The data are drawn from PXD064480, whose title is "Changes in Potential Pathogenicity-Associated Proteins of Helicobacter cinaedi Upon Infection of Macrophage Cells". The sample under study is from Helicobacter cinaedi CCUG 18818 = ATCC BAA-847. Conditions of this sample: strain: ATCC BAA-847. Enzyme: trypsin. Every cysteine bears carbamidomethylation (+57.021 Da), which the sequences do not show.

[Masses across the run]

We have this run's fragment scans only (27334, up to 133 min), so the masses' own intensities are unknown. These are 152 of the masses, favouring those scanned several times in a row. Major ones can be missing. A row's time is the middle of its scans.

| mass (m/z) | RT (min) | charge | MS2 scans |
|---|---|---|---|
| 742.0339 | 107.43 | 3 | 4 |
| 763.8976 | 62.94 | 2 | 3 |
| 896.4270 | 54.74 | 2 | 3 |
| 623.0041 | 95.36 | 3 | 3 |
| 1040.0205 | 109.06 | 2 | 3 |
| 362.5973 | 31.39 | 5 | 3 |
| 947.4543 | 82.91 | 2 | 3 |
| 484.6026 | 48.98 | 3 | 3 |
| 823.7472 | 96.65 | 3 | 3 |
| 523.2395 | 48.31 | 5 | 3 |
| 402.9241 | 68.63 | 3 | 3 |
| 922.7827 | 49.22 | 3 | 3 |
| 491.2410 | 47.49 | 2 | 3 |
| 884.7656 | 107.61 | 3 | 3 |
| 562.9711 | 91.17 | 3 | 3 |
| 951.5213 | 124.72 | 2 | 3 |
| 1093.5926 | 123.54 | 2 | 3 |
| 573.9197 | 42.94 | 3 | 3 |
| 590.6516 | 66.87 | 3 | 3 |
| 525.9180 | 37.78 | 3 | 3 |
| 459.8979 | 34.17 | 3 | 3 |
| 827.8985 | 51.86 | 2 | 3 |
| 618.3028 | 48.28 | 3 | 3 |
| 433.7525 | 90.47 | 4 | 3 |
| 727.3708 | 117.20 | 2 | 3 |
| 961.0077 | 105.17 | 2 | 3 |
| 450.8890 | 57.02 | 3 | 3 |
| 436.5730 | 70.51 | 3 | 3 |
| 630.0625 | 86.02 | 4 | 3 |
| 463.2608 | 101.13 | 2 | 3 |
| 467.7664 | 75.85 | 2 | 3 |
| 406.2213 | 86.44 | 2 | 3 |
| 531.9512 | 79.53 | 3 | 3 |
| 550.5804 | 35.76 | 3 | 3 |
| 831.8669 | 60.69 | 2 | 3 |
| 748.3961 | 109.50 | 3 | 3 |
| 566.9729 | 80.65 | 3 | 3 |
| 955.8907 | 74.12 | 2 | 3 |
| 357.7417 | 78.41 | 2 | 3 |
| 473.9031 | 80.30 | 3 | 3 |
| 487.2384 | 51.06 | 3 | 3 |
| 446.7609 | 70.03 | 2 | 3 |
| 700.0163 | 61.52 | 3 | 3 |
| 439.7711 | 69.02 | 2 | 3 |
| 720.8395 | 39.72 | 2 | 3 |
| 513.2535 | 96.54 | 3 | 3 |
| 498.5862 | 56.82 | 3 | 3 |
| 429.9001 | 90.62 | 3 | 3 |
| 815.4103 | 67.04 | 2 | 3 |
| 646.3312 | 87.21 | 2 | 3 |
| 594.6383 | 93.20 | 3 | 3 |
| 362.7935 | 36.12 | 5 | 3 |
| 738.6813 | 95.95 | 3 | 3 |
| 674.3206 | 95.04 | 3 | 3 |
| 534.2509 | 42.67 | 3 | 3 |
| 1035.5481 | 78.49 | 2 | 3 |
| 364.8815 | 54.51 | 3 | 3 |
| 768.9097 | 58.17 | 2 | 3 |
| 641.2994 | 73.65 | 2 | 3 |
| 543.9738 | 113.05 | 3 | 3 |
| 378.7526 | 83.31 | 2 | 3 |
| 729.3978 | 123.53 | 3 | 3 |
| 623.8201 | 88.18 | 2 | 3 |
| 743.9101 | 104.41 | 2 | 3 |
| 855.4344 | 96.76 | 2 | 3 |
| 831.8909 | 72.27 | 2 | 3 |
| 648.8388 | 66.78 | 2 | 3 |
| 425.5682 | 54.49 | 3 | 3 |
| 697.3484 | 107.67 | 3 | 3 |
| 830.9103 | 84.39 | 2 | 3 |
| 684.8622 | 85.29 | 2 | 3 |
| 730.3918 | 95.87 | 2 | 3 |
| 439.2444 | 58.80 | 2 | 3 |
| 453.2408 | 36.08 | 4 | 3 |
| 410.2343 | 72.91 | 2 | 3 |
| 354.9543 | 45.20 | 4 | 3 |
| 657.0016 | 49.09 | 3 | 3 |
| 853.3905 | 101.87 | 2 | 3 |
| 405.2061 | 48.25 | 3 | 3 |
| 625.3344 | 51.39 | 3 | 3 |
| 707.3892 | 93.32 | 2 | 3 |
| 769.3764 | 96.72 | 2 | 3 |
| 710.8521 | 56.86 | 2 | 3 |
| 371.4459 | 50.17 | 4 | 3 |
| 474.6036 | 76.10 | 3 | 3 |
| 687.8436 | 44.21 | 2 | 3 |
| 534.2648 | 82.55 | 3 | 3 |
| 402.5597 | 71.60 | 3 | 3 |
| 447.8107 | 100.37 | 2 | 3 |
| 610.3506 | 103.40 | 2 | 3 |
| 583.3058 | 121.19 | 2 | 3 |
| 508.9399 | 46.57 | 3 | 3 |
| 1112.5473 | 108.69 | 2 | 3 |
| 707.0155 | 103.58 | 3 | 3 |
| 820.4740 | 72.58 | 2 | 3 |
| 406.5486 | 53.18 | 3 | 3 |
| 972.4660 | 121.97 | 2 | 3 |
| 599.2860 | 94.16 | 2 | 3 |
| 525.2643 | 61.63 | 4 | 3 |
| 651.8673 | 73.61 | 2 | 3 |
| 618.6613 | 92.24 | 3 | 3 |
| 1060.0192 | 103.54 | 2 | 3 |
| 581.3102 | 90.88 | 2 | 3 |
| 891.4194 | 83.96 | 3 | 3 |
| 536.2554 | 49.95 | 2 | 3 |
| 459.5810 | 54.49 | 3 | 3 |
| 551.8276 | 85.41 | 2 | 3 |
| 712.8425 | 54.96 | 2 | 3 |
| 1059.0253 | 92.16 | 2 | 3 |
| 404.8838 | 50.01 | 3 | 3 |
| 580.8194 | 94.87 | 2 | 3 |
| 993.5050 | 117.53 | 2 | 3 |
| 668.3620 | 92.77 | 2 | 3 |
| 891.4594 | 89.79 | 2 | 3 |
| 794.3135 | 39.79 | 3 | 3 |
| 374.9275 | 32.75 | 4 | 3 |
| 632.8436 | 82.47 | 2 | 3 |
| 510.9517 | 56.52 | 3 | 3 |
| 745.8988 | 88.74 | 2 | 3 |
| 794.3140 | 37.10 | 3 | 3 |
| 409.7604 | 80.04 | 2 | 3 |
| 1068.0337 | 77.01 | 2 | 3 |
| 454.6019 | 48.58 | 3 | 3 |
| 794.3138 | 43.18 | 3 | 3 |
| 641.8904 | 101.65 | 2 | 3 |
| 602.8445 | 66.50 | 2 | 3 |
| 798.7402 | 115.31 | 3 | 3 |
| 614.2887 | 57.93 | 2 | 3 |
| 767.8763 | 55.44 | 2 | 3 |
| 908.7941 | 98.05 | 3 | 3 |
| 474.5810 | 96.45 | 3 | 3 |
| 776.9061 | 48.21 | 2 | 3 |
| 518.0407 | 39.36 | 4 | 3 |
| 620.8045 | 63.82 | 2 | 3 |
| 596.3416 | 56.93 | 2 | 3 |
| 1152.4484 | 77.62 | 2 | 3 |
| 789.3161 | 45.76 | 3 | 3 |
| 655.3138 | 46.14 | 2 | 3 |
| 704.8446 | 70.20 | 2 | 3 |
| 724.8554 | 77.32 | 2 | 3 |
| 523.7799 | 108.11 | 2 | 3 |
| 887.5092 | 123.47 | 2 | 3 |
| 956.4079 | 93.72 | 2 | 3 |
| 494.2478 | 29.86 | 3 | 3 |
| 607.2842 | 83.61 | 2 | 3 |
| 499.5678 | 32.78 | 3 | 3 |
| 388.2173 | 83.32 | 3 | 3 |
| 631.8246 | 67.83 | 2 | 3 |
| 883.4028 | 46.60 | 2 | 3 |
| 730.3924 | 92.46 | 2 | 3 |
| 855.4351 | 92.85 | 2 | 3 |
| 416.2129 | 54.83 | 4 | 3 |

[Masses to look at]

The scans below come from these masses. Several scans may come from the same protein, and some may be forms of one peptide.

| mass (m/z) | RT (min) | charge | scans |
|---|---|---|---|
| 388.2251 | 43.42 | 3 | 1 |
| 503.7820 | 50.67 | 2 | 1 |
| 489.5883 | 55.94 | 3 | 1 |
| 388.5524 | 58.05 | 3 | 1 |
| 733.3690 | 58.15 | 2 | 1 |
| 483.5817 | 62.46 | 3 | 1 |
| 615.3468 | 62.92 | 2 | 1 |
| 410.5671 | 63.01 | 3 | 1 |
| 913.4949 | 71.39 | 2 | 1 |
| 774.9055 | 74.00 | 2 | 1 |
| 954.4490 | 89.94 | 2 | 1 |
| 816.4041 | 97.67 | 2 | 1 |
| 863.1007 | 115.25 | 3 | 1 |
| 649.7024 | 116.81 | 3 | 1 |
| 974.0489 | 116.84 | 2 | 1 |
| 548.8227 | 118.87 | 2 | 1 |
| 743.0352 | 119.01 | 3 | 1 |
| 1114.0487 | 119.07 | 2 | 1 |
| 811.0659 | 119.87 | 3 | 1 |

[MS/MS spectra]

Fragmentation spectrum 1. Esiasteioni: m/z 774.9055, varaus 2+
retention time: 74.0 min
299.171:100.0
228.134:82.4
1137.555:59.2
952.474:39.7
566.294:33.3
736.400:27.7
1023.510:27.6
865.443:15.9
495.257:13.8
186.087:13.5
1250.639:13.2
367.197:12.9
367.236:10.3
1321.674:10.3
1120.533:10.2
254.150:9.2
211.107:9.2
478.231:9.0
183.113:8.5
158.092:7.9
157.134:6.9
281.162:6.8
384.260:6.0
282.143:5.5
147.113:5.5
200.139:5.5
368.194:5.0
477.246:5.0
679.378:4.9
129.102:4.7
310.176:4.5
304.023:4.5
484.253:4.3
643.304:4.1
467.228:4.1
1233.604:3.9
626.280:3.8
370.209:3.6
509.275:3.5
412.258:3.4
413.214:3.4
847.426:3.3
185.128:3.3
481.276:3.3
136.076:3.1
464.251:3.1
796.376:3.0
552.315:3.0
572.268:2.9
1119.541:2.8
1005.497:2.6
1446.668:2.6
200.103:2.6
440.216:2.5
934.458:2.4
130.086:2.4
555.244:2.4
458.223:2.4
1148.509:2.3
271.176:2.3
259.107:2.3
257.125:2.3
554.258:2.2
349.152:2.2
Matched peaks:
147.113 y1
310.176 y2
367.197 y3
495.257 y4
566.294 y5
679.378 y6
736.400 y7
865.443 y8
952.474 y9
1023.510 y10
1137.555 y11
1250.639 y12
1321.674 y13
228.134 b2
299.171 b3
412.258 b4
129.102 y1-H2O
130.086 y1-NH3
477.246 y4-H2O
478.231 y4-NH3
847.426 y8-H2O
934.458 y9-H2O
1005.497 y10-H2O
1119.541 y11-H2O
1120.533 y11-NH3
1233.604 y12-NH3
211.107 b2-NH3
281.162 b3-H2O
282.143 b3-NH3
509.275 b5-NH3
200.139 a2
271.176 a3
384.260 a4
157.134 internal AI-CO
158.092 internal NA-CO
185.128 internal AI
186.087 internal NA
200.103 internal AQ
257.125 internal AQG
349.152 internal QGY
370.209 internal AINA
413.214 internal NAIN
136.076 imm. Y
Peptide: INAINASEGIAQGYK [0.99]
Source protein: Tryptophan synthase beta chain (trpB, A0ABN0BAS4)

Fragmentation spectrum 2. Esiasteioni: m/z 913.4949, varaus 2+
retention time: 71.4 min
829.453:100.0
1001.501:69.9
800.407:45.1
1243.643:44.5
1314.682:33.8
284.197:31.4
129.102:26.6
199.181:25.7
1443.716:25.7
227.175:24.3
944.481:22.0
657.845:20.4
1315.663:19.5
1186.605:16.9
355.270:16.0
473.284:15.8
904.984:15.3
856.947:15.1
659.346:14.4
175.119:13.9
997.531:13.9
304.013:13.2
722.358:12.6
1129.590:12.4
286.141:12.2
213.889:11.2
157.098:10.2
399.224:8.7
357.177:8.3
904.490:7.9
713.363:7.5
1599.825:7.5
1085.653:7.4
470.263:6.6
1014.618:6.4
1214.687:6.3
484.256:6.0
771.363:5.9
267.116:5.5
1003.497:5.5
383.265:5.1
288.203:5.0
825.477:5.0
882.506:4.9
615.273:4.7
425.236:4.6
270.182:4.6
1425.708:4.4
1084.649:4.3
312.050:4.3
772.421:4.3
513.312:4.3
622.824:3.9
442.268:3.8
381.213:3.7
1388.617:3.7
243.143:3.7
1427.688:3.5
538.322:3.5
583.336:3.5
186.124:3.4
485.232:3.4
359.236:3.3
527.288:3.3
Matched peaks:
175.119 y1
288.203 y2
359.236 y3
473.284 y4
659.346 y6
772.421 y7
829.453 y8
944.481 y9
1001.501 y10
1129.590 y11
1186.605 y12
1243.643 y13
1314.682 y14
657.845 y14 2+
1443.716 y15
722.358 y15 2+
1599.825 y17
800.407 y17 2+
856.947 y18 2+
227.175 b2
284.197 b3
383.265 b4
583.336 b6
825.477 b9
882.506 b10
997.531 b11
1425.708 y15-H2O
713.363 y15-H2O 2+
199.181 a2
355.270 a4
904.490 p-H2O 2+
904.984 p-NH3 2+
129.102 internal GV-CO
157.098 internal GV
186.124 internal GK
243.143 internal GGK
270.182 internal IGV
286.141 internal GVE
357.177 internal GVEA
399.224 internal IGVE
Peptide: LIGVEAGGKGN(+0.98)GIGENAIR [0.99]
Source protein: Tryptophan synthase beta chain (trpB, A0ABN0BAS4)

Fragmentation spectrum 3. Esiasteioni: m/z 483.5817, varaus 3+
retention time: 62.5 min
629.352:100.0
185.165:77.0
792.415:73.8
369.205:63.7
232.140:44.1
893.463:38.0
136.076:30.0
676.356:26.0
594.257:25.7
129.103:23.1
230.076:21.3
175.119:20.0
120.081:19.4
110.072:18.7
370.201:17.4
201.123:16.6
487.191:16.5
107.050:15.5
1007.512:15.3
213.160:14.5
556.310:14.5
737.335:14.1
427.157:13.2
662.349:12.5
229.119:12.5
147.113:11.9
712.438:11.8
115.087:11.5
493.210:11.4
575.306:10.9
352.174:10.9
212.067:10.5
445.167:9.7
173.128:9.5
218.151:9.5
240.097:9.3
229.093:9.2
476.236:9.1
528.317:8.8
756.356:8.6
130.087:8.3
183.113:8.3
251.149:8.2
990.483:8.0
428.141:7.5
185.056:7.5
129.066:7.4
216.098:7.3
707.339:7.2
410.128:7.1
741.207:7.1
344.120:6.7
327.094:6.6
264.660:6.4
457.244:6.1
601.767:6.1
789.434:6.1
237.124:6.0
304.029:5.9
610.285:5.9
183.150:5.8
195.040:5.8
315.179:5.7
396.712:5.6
Matched peaks:
175.119 y1
232.140 y2
629.352 y5
315.179 y5 2+
792.415 y6
396.712 y6 2+
893.463 y7
1007.512 y8
213.160 b2
352.174 y3-NH3
990.483 y8-NH3
185.165 a2
201.123 internal LD-CO
216.098 internal NT
229.093 internal NN
229.119 internal LD
230.076 internal DN
251.149 internal IH
344.120 internal DNN
445.167 internal DNNT
110.072 imm. H
120.081 imm. F
136.076 imm. Y
Peptide: VLDNNTYFIHGR [0.99]
Source protein: Flagellar L-ring protein (flgH, A0AAI8MQN2)

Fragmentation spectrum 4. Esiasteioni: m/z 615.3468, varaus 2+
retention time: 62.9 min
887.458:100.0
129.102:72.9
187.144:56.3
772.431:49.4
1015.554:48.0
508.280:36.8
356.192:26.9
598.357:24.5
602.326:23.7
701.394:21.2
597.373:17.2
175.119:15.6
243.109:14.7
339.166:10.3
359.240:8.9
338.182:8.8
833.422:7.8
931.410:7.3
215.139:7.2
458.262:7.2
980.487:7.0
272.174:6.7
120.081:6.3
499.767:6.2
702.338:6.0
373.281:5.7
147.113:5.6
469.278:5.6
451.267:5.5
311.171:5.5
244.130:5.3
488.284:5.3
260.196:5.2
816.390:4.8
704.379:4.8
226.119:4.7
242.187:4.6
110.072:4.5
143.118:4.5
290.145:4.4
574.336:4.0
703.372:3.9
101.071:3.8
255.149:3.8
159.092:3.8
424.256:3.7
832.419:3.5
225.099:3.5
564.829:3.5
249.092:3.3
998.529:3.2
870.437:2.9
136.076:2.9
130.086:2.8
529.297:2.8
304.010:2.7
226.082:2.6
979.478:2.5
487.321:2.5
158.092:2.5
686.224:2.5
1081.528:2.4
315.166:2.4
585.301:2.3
Matched peaks:
175.119 y1
359.240 y3
488.284 y4
602.326 y5
701.394 y6
772.431 y7
887.458 y8
1015.554 y9
508.280 y9 2+
215.139 b2
458.262 b4
529.297 b5
158.092 y1-NH3
585.301 y5-NH3
870.437 y8-NH3
998.529 y9-NH3
499.767 y9-NH3 2+
187.144 a2
242.187 internal LK
244.130 internal KD
315.166 internal KDA
Peptide: TLKDAVNEALR [0.99]
Source protein: Tryptophan synthase beta chain (trpB, A0ABN0BAS4)

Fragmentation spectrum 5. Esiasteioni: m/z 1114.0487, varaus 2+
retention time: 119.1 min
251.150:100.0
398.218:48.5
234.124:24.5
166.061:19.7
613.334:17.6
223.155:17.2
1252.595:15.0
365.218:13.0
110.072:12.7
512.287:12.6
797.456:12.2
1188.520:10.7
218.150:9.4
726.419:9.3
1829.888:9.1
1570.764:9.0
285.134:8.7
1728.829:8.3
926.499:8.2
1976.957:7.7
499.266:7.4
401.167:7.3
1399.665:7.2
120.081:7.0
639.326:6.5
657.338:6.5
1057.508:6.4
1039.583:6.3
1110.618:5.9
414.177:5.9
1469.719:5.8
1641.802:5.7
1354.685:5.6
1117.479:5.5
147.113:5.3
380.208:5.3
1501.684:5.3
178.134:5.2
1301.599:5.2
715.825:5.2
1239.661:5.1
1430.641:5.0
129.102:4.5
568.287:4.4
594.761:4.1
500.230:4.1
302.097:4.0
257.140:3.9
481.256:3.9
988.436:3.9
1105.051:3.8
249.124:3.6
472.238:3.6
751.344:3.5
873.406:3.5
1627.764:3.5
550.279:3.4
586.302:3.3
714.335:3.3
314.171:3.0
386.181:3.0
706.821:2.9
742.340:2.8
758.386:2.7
Matched peaks:
147.113 y1
218.150 y2
365.218 y3
512.287 y4
613.334 y5
726.419 y6
797.456 y7
926.499 y8
1039.583 y9
1110.618 y10
1239.661 y11
1354.685 y12
1469.719 y13
1570.764 y14
1641.802 y15
1728.829 y16
1829.888 y17
1976.957 y18
1057.508 y19 2+
251.150 b2
398.218 b3
499.266 b4
586.302 b5
657.338 b6
758.386 b7
873.406 b8
988.436 b9
1117.479 b10
1188.520 b11
594.761 b11 2+
1301.599 b12
1430.641 b13
715.825 b13 2+
1501.684 b14
751.344 b14 2+
129.102 y1-H2O
380.208 b3-H2O
481.256 b4-H2O
568.287 b5-H2O
639.326 b6-H2O
706.821 b13-H2O 2+
742.340 b14-H2O 2+
223.155 a2
1105.051 p-H2O 2+
249.124 internal FT
257.140 internal HF-CO
285.134 internal HF
314.171 internal EAL
386.181 internal HFT
110.072 imm. H
120.081 imm. F
Peptide: LHFTSATDDEALEALTFFAK [0.99]
Source protein: Tryptophan synthase beta chain (trpB, A0ABN0BAS4)

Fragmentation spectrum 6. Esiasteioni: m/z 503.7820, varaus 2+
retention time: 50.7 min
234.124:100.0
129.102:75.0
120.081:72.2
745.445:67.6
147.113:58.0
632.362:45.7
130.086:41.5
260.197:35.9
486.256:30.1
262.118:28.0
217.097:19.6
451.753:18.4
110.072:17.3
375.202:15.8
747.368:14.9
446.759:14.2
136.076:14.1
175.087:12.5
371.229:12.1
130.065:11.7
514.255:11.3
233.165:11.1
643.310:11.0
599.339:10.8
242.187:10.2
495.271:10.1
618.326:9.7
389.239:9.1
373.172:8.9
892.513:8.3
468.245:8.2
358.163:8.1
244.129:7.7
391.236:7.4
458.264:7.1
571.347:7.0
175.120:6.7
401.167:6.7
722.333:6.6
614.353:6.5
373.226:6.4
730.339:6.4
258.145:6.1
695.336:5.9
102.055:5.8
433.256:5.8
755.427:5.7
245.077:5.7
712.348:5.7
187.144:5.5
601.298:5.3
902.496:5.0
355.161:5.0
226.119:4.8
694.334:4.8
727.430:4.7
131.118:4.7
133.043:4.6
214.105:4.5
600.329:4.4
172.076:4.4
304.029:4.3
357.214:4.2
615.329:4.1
Matched peaks:
147.113 y1
260.197 y2
389.239 y3
632.362 y5
745.445 y6
373.226 y6 2+
892.513 y7
446.759 y7 2+
262.118 b2
375.202 b3
618.326 b5
747.368 b6
129.102 y1-H2O
130.086 y1-NH3
242.187 y2-H2O
371.229 y3-H2O
486.256 y4-H2O
614.353 y5-H2O
615.329 y5-NH3
727.430 y6-H2O
601.298 b5-NH3
730.339 b6-NH3
234.124 a2
495.271 p-NH3 2+
244.129 internal KD
245.077 internal DE
355.161 internal KDE-H2O
357.214 internal LKD
358.163 internal DEI
373.172 internal KDE
102.055 imm. E
120.081 imm. F
Peptide: NFLKDEIK [0.99]
Source protein: Tryptophan synthase beta chain (trpB, A0ABN0BAS4)

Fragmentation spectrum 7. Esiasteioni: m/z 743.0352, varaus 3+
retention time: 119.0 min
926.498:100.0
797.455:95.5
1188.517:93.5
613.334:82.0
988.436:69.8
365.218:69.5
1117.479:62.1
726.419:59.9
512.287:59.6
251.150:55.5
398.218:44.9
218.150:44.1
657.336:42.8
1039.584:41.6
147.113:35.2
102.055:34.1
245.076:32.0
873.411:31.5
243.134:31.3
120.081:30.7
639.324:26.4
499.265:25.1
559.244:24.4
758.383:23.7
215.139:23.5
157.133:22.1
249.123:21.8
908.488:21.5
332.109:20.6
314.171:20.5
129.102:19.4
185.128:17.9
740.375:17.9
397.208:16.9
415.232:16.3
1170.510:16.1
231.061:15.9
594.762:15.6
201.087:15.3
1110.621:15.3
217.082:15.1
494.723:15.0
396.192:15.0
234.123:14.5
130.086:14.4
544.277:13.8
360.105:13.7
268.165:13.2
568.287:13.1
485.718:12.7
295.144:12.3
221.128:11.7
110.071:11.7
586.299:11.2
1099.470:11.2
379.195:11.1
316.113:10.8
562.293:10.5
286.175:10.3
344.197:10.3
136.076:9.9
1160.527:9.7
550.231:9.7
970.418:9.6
The same neutral mass as scan 5, in a different charge state and at about the same time. The peaks in common include that scan's y3, y4, y5, y6, y7, y8, y9 and y10.
Matched peaks:
147.113 y1
218.150 y2
365.218 y3
512.287 y4
613.334 y5
726.419 y6
797.455 y7
926.498 y8
1039.584 y9
1110.621 y10
251.150 b2
398.218 b3
499.265 b4
586.299 b5
657.336 b6
758.383 b7
873.411 b8
988.436 b9
494.723 b9 2+
1117.479 b10
559.244 b10 2+
1188.517 b11
594.762 b11 2+
129.102 y1-H2O
130.086 y1-NH3
908.488 y8-H2O
568.287 b5-H2O
639.324 b6-H2O
740.375 b7-H2O
970.418 b9-H2O
485.718 b9-H2O 2+
1099.470 b10-H2O
1170.510 b11-H2O
1160.527 a11
157.133 internal AL-CO
185.128 internal AL
201.087 internal EA
215.139 internal LT
217.082 internal TD
221.128 internal FT-CO
231.061 internal DD
243.134 internal LE
245.076 internal DE
249.123 internal FT
268.165 internal ALT-H2O
286.175 internal ALT
295.144 internal FF
314.171 internal EAL
316.113 internal DEA
332.109 internal TDD
360.105 internal DDE
396.192 internal TFF
102.055 imm. E
110.071 imm. H
120.081 imm. F
Peptide: LHFTSATDDEALEALTFFAK [0.99]
Source protein: Tryptophan synthase beta chain (trpB, A0ABN0BAS4)

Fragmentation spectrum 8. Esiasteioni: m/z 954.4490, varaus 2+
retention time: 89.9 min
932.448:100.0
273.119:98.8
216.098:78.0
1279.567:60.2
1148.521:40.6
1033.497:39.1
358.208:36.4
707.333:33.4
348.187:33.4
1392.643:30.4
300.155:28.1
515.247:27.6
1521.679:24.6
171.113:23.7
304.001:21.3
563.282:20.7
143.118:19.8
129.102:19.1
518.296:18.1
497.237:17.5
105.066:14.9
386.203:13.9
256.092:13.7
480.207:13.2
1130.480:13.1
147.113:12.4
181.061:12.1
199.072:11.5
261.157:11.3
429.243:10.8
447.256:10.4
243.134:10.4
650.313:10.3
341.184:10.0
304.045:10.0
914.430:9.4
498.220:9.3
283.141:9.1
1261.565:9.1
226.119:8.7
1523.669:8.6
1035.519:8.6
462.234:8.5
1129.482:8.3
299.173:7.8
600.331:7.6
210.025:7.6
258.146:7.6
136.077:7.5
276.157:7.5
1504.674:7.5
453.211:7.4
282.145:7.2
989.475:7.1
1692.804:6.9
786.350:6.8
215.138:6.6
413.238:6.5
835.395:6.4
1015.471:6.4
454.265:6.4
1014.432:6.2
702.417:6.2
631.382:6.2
Matched peaks: no assignments
Peptide: unknown
Seems to contain ions of: SQGIEIMDTPQGSTWEK/2 at m/z 953.95, with y1 147.113, b2 216.098, b3 273.119, y2 276.157, b4 386.203, y3 462.234, b5 515.247, y4 563.282, y5 650.313, y6 707.333, y7 835.395, y8 932.448, y9 1033.497, y10 1148.521, y11 1279.567, y12 1392.643, y13 1521.679

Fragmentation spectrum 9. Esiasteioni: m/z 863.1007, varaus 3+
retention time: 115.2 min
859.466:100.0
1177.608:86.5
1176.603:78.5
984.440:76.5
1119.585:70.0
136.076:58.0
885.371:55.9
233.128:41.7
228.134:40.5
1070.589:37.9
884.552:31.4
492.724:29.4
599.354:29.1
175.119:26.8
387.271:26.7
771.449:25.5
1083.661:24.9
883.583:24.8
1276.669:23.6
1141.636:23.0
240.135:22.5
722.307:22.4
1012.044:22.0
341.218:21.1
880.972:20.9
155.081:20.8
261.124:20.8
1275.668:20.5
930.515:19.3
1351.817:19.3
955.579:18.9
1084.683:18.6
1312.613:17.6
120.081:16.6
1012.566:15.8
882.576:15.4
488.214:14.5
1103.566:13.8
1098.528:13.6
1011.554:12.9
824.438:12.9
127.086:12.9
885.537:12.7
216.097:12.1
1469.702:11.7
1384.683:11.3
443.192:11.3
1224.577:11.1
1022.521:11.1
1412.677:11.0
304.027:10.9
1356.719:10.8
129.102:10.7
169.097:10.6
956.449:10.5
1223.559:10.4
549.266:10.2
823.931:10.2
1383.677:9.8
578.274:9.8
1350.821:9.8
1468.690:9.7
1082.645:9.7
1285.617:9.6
Matched peaks:
175.119 y1
387.271 y3
599.354 y5
859.466 y7
1022.521 y8
1119.585 y9
1176.603 y10
1275.668 y11
488.214 b4
722.307 b6
885.371 b7
443.192 b7 2+
984.440 b8
492.724 b8 2+
549.266 b9 2+
1312.613 b12
1468.690 b14
1223.559 b11-H2O
956.449 a8
127.086 internal GP-CO
155.081 internal GP
216.097 internal GSA
228.134 internal AVG
233.128 internal PY-CO
261.124 internal PY
120.081 imm. F
136.076 imm. Y
1177.608 y10 isotope
1276.669 y11 isotope
1469.702 b14 isotope
Peptide: RSEDSFYVLGSAVGPYPYPDLVR [0.99]
Source protein: Tryptophan synthase beta chain (trpB, A0ABN0BAS4)

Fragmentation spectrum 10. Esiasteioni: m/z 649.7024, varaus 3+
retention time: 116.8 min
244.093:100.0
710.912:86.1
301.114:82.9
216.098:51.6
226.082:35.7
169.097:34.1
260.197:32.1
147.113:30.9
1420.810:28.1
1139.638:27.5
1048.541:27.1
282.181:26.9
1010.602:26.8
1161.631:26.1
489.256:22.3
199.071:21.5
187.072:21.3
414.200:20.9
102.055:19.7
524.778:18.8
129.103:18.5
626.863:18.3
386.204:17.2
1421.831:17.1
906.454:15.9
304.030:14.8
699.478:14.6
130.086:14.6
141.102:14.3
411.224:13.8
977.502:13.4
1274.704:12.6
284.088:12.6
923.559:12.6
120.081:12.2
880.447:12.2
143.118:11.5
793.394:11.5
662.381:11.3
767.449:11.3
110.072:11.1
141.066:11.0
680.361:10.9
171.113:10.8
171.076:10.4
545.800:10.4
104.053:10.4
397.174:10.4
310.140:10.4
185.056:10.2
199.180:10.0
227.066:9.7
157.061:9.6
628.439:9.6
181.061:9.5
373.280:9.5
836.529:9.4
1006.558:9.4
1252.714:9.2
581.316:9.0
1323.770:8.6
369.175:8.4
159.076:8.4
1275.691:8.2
Matched peaks:
147.113 y1
260.197 y2
373.280 y3
628.439 y6
699.478 y7
836.529 y8
923.559 y9
1010.602 y10
1139.638 y11
1252.714 y12
626.863 y12 2+
1323.770 y13
662.381 y13 2+
1420.810 y14
710.912 y14 2+
767.449 y15 2+
244.093 b2
301.114 b3
414.200 b4
129.103 y1-H2O
130.086 y1-NH3
226.082 b2-H2O
227.066 b2-NH3
284.088 b3-NH3
397.174 b4-NH3
216.098 a2
386.204 a4
141.102 internal PA-CO
143.118 internal GI-CO
159.076 internal EG-CO
169.097 internal PA
171.113 internal GI
187.072 internal EG
282.181 internal IPA
411.224 internal PALE
102.055 imm. E
110.072 imm. H
Peptide: NEGIIPALESSHALAALLK [0.99]
Source protein: Tryptophan synthase beta chain (trpB, A0ABN0BAS4)

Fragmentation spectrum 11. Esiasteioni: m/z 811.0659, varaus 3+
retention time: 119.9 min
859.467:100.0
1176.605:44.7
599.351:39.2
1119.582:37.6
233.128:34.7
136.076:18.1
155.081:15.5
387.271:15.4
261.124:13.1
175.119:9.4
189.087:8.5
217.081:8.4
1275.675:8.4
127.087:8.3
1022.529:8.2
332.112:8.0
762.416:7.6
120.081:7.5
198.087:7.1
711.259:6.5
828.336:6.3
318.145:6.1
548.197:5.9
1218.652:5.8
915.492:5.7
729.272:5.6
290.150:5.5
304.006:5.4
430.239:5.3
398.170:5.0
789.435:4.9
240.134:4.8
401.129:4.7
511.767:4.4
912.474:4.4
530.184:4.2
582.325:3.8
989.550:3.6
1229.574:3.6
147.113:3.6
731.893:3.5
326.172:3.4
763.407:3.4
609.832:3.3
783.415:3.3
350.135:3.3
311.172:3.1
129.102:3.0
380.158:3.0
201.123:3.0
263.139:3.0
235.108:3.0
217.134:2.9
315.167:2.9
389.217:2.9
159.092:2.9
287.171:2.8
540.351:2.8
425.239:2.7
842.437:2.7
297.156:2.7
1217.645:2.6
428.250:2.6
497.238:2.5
Against scan 9, this peptide measures about 156.10 Da lighter. The peaks in common include scan 9's y1, y3, y5, y7, y8, y9, y10 and y11. Moved by the same mass: scan 9's b4 to 332.112 (b3 here), b7 to 729.272 (b6 here), b8 to 828.336 (b7 here).
Matched peaks:
175.119 y1
387.271 y3
599.351 y5
762.416 y6
859.467 y7
430.239 y7 2+
1022.529 y8
511.767 y8 2+
1119.582 y9
1176.605 y10
1275.675 y11
217.081 b2
332.112 b3
729.272 b6
828.336 b7
582.325 y5-NH3
842.437 y7-NH3
401.129 b4-H2O
548.197 b5-H2O
711.259 b6-H2O
189.087 a2
127.087 internal GP-CO
155.081 internal GP
233.128 internal PY-CO
235.108 internal SF
261.124 internal PY
263.139 internal YV
315.167 internal GSAV
318.145 internal GPY
326.172 internal PDL
350.135 internal DSF
380.158 internal SFY-H2O
398.170 internal SFY
425.239 internal PDLV
497.238 internal SFYV
120.081 imm. F
136.076 imm. Y
Peptide: SEDSFYVLGSAVGPYPYPDLVR [0.99]
Source protein: Tryptophan synthase beta chain (trpB, A0ABN0BAS4)

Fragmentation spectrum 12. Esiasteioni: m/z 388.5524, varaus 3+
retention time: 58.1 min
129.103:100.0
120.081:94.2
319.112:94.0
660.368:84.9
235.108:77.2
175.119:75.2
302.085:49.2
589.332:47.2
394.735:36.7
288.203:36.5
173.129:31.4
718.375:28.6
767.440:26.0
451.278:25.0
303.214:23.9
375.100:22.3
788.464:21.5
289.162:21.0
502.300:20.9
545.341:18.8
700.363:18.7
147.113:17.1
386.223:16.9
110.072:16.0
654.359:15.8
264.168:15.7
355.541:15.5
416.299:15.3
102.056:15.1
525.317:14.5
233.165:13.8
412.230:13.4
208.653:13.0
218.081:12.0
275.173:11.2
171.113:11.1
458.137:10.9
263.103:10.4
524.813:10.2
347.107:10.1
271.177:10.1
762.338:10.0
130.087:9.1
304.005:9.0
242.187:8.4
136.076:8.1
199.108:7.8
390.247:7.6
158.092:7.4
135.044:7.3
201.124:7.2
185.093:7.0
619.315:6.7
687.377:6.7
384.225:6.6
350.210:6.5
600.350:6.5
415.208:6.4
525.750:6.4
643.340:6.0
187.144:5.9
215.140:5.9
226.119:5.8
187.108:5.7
Matched peaks:
175.119 y1
303.214 y2
416.299 y3
208.653 y3 2+
545.341 y4
660.368 y5
788.464 y6
394.735 y6 2+
451.278 y7 2+
524.813 y8 2+
350.210 y8 3+
263.103 b2
619.315 b5
158.092 y1-NH3
264.168 y4-H2O 2+
643.340 y5-NH3
386.223 y6-NH3 2+
235.108 a2
242.187 internal LK
102.056 imm. E
120.081 imm. F
Peptide: N(+0.98)FLKDEIKR [0.99]
Source protein: Tryptophan synthase beta chain (trpB, A0ABN0BAS4)

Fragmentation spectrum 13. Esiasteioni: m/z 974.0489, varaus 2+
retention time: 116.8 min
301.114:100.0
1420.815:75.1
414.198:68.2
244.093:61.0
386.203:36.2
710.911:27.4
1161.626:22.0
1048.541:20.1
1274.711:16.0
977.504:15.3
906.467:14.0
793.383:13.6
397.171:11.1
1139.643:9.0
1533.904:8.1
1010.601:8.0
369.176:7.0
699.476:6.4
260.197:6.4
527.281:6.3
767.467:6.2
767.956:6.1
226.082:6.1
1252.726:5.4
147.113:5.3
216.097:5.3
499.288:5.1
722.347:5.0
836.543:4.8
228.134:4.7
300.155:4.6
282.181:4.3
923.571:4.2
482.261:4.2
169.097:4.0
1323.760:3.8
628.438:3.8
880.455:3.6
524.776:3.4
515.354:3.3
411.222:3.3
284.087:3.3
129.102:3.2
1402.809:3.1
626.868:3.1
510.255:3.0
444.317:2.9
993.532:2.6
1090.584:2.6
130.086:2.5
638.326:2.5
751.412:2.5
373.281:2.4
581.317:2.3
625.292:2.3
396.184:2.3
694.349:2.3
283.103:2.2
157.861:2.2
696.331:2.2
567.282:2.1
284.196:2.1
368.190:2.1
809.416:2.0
Same neutral mass as scan 10, in a different charge state and at about the same time. Shared peaks include that scan's y9, y10, y11, y12, y12 2+, y13, y14 and y14 2+.
Matched peaks:
147.113 y1
260.197 y2
373.281 y3
444.317 y4
515.354 y5
628.438 y6
699.476 y7
836.543 y8
923.571 y9
1010.601 y10
1139.643 y11
1252.726 y12
626.868 y12 2+
1323.760 y13
1420.815 y14
710.911 y14 2+
1533.904 y15
244.093 b2
301.114 b3
414.198 b4
527.281 b5
129.102 y1-H2O
130.086 y1-NH3
1402.809 y14-H2O
226.082 b2-H2O
283.103 b3-H2O
284.087 b3-NH3
396.184 b4-H2O
397.171 b4-NH3
510.255 b5-NH3
216.097 a2
386.203 a4
499.288 a5
169.097 internal PA
282.181 internal IPA
284.196 internal GII
300.155 internal EGI
411.222 internal PALE
Peptide: NEGIIPALESSHALAALLK [0.99]
Source protein: Tryptophan synthase beta chain (trpB, A0ABN0BAS4)

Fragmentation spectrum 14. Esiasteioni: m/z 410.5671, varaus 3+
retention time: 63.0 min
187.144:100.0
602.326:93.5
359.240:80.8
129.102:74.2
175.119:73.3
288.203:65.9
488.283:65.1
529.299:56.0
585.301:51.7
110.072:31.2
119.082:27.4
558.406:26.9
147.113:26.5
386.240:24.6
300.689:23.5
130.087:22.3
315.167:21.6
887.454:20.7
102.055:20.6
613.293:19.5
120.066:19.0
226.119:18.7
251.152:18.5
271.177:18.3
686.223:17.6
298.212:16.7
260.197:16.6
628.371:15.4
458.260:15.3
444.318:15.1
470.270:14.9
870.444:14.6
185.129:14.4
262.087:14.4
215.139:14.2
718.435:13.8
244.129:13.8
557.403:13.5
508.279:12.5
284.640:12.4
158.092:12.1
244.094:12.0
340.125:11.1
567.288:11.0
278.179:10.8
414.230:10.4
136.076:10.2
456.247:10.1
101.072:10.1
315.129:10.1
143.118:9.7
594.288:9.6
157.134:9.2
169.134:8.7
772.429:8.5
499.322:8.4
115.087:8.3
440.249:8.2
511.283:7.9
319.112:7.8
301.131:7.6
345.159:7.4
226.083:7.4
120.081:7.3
The same neutral mass as scan 4, at another charge and at about the same time. The peaks in common include scan 4's b5, y1, y3, y4, y5, y7, y8 and y9 2+.
Matched peaks:
175.119 y1
288.203 y2
359.240 y3
488.283 y4
602.326 y5
772.429 y7
887.454 y8
508.279 y9 2+
215.139 b2
458.260 b4
529.299 b5
628.371 b6
158.092 y1-NH3
271.177 y2-NH3
470.270 y4-H2O
585.301 y5-NH3
440.249 b4-H2O
511.283 b5-H2O
187.144 a2
157.134 internal AL-CO
185.129 internal AL
226.083 internal NE-H2O
244.094 internal NE
244.129 internal KD
315.129 internal NEA
315.167 internal KDA
102.055 imm. E
Peptide: TLKDAVNEALR [0.99]
Source protein: Tryptophan synthase beta chain (trpB, A0ABN0BAS4)

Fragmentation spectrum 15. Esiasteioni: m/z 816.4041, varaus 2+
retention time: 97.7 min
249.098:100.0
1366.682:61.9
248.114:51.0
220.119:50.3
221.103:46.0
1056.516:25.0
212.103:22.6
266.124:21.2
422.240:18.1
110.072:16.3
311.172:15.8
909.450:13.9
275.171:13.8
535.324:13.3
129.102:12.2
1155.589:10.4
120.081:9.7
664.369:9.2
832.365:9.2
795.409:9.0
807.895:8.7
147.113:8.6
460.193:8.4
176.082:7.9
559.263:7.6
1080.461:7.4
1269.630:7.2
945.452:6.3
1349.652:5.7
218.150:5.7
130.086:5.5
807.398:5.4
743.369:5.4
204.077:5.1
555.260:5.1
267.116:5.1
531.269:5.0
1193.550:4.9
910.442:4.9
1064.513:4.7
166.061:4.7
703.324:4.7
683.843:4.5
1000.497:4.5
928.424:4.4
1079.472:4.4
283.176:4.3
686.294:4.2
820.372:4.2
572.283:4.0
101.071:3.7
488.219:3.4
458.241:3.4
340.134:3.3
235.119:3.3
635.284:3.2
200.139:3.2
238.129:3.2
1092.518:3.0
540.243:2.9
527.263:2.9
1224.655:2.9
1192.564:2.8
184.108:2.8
Matched peaks:
147.113 y1
218.150 y2
275.171 y3
422.240 y4
535.324 y5
664.369 y6
795.409 y7
909.450 y8
1056.516 y9
1155.589 y10
1269.630 y11
1366.682 y12
683.843 y12 2+
266.124 b2
129.102 y1-H2O
130.086 y1-NH3
200.139 y2-H2O
1349.652 y12-NH3
743.369 y13-H2O 2+
248.114 b2-H2O
249.098 b2-NH3
460.193 b4-NH3
559.263 b5-NH3
820.372 b7-NH3
1079.472 b9-H2O
1080.461 b9-NH3
540.243 b9-H2O 2+
1192.564 b10-H2O
1193.550 b10-NH3
101.071 a1
238.129 a2
807.398 p-H2O 2+
807.895 p-NH3 2+
184.108 internal PN-CO
212.103 internal PN
235.119 internal HP
311.172 internal PNV
458.241 internal PNVF
488.219 internal NMEL
572.283 internal PNVFN
703.324 internal PNVFNM
110.072 imm. H
120.081 imm. F
Peptide: QHPNVFNMELFGAK [0.99]
Source protein: Tryptophan synthase beta chain (trpB, A0ABN0BAS4)

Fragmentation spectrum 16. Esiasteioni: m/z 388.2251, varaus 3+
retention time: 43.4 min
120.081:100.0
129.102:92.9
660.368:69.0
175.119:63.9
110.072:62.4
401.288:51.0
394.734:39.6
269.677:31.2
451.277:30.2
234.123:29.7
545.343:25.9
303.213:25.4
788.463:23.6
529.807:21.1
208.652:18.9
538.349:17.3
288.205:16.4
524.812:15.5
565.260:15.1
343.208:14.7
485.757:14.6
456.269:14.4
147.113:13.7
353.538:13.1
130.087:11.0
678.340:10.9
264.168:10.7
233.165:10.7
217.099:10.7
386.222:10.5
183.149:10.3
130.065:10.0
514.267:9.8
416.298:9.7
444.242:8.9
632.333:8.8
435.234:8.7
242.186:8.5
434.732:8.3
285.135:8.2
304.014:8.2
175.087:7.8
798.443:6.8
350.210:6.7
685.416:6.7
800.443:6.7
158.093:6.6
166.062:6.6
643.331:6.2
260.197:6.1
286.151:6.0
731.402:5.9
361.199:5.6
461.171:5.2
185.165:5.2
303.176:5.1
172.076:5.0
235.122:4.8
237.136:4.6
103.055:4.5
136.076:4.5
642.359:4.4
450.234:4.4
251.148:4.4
Compared with scan 12, this peptide measures about 0.98 Da lighter. Recurring here: that scan's y3 2+, y4, y5, y6, y6 2+, y7 2+, y8 2+ and y8 3+.
Matched peaks:
175.119 y1
303.213 y2
416.298 y3
208.652 y3 2+
545.343 y4
660.368 y5
788.463 y6
394.734 y6 2+
451.277 y7 2+
524.812 y8 2+
350.210 y8 3+
158.093 y1-NH3
264.168 y4-H2O 2+
642.359 y5-H2O
386.222 y6-NH3 2+
234.123 a2
242.186 internal LK
120.081 imm. F
Peptide: NFLKDEIKR [0.99]
Source protein: Tryptophan synthase beta chain (trpB, A0ABN0BAS4)
Probable co-eluting peptide: KM(+15.99)SDFHLIR/3 at m/z 388.21, with y2 288.205, y3 401.288, y4 538.349, y5 685.416, y6 800.443

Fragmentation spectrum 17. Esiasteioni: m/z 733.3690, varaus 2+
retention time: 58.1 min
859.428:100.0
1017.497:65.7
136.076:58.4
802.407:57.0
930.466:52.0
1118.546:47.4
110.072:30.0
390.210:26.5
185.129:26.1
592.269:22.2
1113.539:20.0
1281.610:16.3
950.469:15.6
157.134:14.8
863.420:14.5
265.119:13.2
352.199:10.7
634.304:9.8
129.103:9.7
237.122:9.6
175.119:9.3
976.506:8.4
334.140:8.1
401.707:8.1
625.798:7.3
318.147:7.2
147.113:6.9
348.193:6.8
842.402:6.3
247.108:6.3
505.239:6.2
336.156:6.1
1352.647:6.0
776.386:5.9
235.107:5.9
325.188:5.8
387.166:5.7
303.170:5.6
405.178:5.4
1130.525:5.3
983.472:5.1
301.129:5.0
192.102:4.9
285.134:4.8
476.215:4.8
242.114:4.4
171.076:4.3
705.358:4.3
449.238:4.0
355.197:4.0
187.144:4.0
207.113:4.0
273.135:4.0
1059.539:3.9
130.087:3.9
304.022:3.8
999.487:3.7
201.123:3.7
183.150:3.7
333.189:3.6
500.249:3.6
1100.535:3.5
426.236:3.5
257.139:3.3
Matched peaks:
175.119 y1
390.210 y3
505.239 y4
592.269 y5
705.358 y6
802.407 y7
401.707 y7 2+
859.428 y8
930.466 y9
1017.497 y10
1118.546 y11
1281.610 y12
1352.647 y13
185.129 b2
348.193 b3
449.238 b4
842.402 y8-NH3
999.487 y10-H2O
500.249 y10-H2O 2+
1100.535 y11-H2O
157.134 a2
201.123 internal IS
207.113 internal AY-CO
235.107 internal AY
237.122 internal YT-CO
247.108 internal YT-H2O
265.119 internal YT
318.147 internal AYT-H2O
336.156 internal AYT
355.197 internal GPIS
136.076 imm. Y
Peptide: IAYTSAGPISDTNR [0.99]
Source protein: Flagellar L-ring protein (flgH, A0AAI8MQN2)

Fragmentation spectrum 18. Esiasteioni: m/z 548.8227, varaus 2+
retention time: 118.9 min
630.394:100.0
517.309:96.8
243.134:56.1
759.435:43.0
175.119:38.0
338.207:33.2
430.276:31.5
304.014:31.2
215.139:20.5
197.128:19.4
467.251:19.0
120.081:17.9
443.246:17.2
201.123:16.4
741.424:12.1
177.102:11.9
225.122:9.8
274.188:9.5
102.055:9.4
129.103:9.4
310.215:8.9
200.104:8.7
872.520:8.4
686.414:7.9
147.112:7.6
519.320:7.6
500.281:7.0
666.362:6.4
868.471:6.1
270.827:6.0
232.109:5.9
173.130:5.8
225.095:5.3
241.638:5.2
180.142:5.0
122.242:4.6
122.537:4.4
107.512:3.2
Matched peaks:
175.119 y1
274.188 y2
430.276 y4
517.309 y5
630.394 y6
759.435 y7
872.520 y8
225.122 b2
338.207 b3
467.251 b4
500.281 y5-NH3
741.424 y7-H2O
197.128 a2
310.215 a3
173.130 internal LS-CO
201.123 internal LS
215.139 internal LE-CO
243.134 internal LE
102.055 imm. E
Peptide: (-17.03)-QILELSGVVR [0.99]
Source protein: Flagellar L-ring protein (flgH, A0AAI8MQN2)

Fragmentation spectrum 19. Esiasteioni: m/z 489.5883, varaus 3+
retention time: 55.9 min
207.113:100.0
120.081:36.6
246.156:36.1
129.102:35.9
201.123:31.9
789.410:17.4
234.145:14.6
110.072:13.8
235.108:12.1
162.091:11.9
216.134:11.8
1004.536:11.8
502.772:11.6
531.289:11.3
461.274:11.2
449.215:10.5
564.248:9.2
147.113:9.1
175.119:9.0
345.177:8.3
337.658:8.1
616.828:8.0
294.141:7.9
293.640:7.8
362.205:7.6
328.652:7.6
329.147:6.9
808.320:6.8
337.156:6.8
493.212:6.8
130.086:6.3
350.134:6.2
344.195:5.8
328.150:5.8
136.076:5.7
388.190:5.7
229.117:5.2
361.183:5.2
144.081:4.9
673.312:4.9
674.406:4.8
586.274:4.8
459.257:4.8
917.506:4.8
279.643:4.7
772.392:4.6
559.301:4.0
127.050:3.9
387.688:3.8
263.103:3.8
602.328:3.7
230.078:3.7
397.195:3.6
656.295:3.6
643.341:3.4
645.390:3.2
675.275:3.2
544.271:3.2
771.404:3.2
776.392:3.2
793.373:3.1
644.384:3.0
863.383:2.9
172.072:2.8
Matched peaks:
147.113 y1
234.145 y2
362.205 y3
461.274 y4
789.410 y7
917.506 y8
459.257 y8 2+
1004.536 y9
502.772 y9 2+
616.828 y11 2+
235.108 b2
350.134 b3
793.373 b7
397.195 b7 2+
129.102 y1-H2O
130.086 y1-NH3
216.134 y2-H2O
344.195 y3-H2O
345.177 y3-NH3
771.404 y7-H2O
544.271 b10-H2O 2+
207.113 a2
201.123 internal IS
229.117 internal DI
230.078 internal DN
263.103 internal FD
329.147 internal DNV
120.081 imm. F
Peptide: SFDISKDNVVQSK [0.99]
Source protein: Flagellar L-ring protein (flgH, A0AAI8MQN2)

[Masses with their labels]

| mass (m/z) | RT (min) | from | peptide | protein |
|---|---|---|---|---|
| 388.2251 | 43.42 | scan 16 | NFLKDEIKR | trpB |
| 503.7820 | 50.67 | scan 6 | NFLKDEIK | trpB |
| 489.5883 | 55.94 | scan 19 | SFDISKDNVVQSK | flgH |
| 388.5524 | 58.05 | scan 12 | N(+0.98)FLKDEIKR | trpB |
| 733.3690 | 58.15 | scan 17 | IAYTSAGPISDTNR | flgH |
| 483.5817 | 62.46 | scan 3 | VLDNNTYFIHGR | flgH |
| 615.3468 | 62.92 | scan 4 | TLKDAVNEALR | trpB |
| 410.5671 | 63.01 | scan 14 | TLKDAVNEALR | trpB |
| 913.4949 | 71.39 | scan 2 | LIGVEAGGKGN(+0.98)GIGENAIR | trpB |
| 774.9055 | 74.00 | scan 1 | INAINASEGIAQGYK | trpB |
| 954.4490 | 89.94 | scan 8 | unknown | - |
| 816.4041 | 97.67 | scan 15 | QHPNVFNMELFGAK | trpB |
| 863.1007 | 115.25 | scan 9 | RSEDSFYVLGSAVGPYPYPDLVR | trpB |
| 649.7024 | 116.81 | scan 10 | NEGIIPALESSHALAALLK | trpB |
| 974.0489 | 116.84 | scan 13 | NEGIIPALESSHALAALLK | trpB |
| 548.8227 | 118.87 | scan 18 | (-17.03)-QILELSGVVR | flgH |
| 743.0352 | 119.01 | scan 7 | LHFTSATDDEALEALTFFAK | trpB |
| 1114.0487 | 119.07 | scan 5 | LHFTSATDDEALEALTFFAK | trpB |
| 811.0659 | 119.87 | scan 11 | SEDSFYVLGSAVGPYPYPDLVR | trpB |

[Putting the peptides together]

- Scans 1, 2, 4, 5, 6, 7, 9, 10, 11, 12, 13, 14, 15 and 16: 10 peptides of Tryptophan synthase beta chain (trpB, A0ABN0BAS4). These scans cover residues 153-166, 176-186, 191-213, 262-295, 334-372 and 408-416 of its 419 residues.
- Scans 3, 17, 18 and 19: 4 peptides of Flagellar L-ring protein (flgH, A0AAI8MQN2). These scans cover residues 167-178, 188-210 and 217-230 of its 244 residues.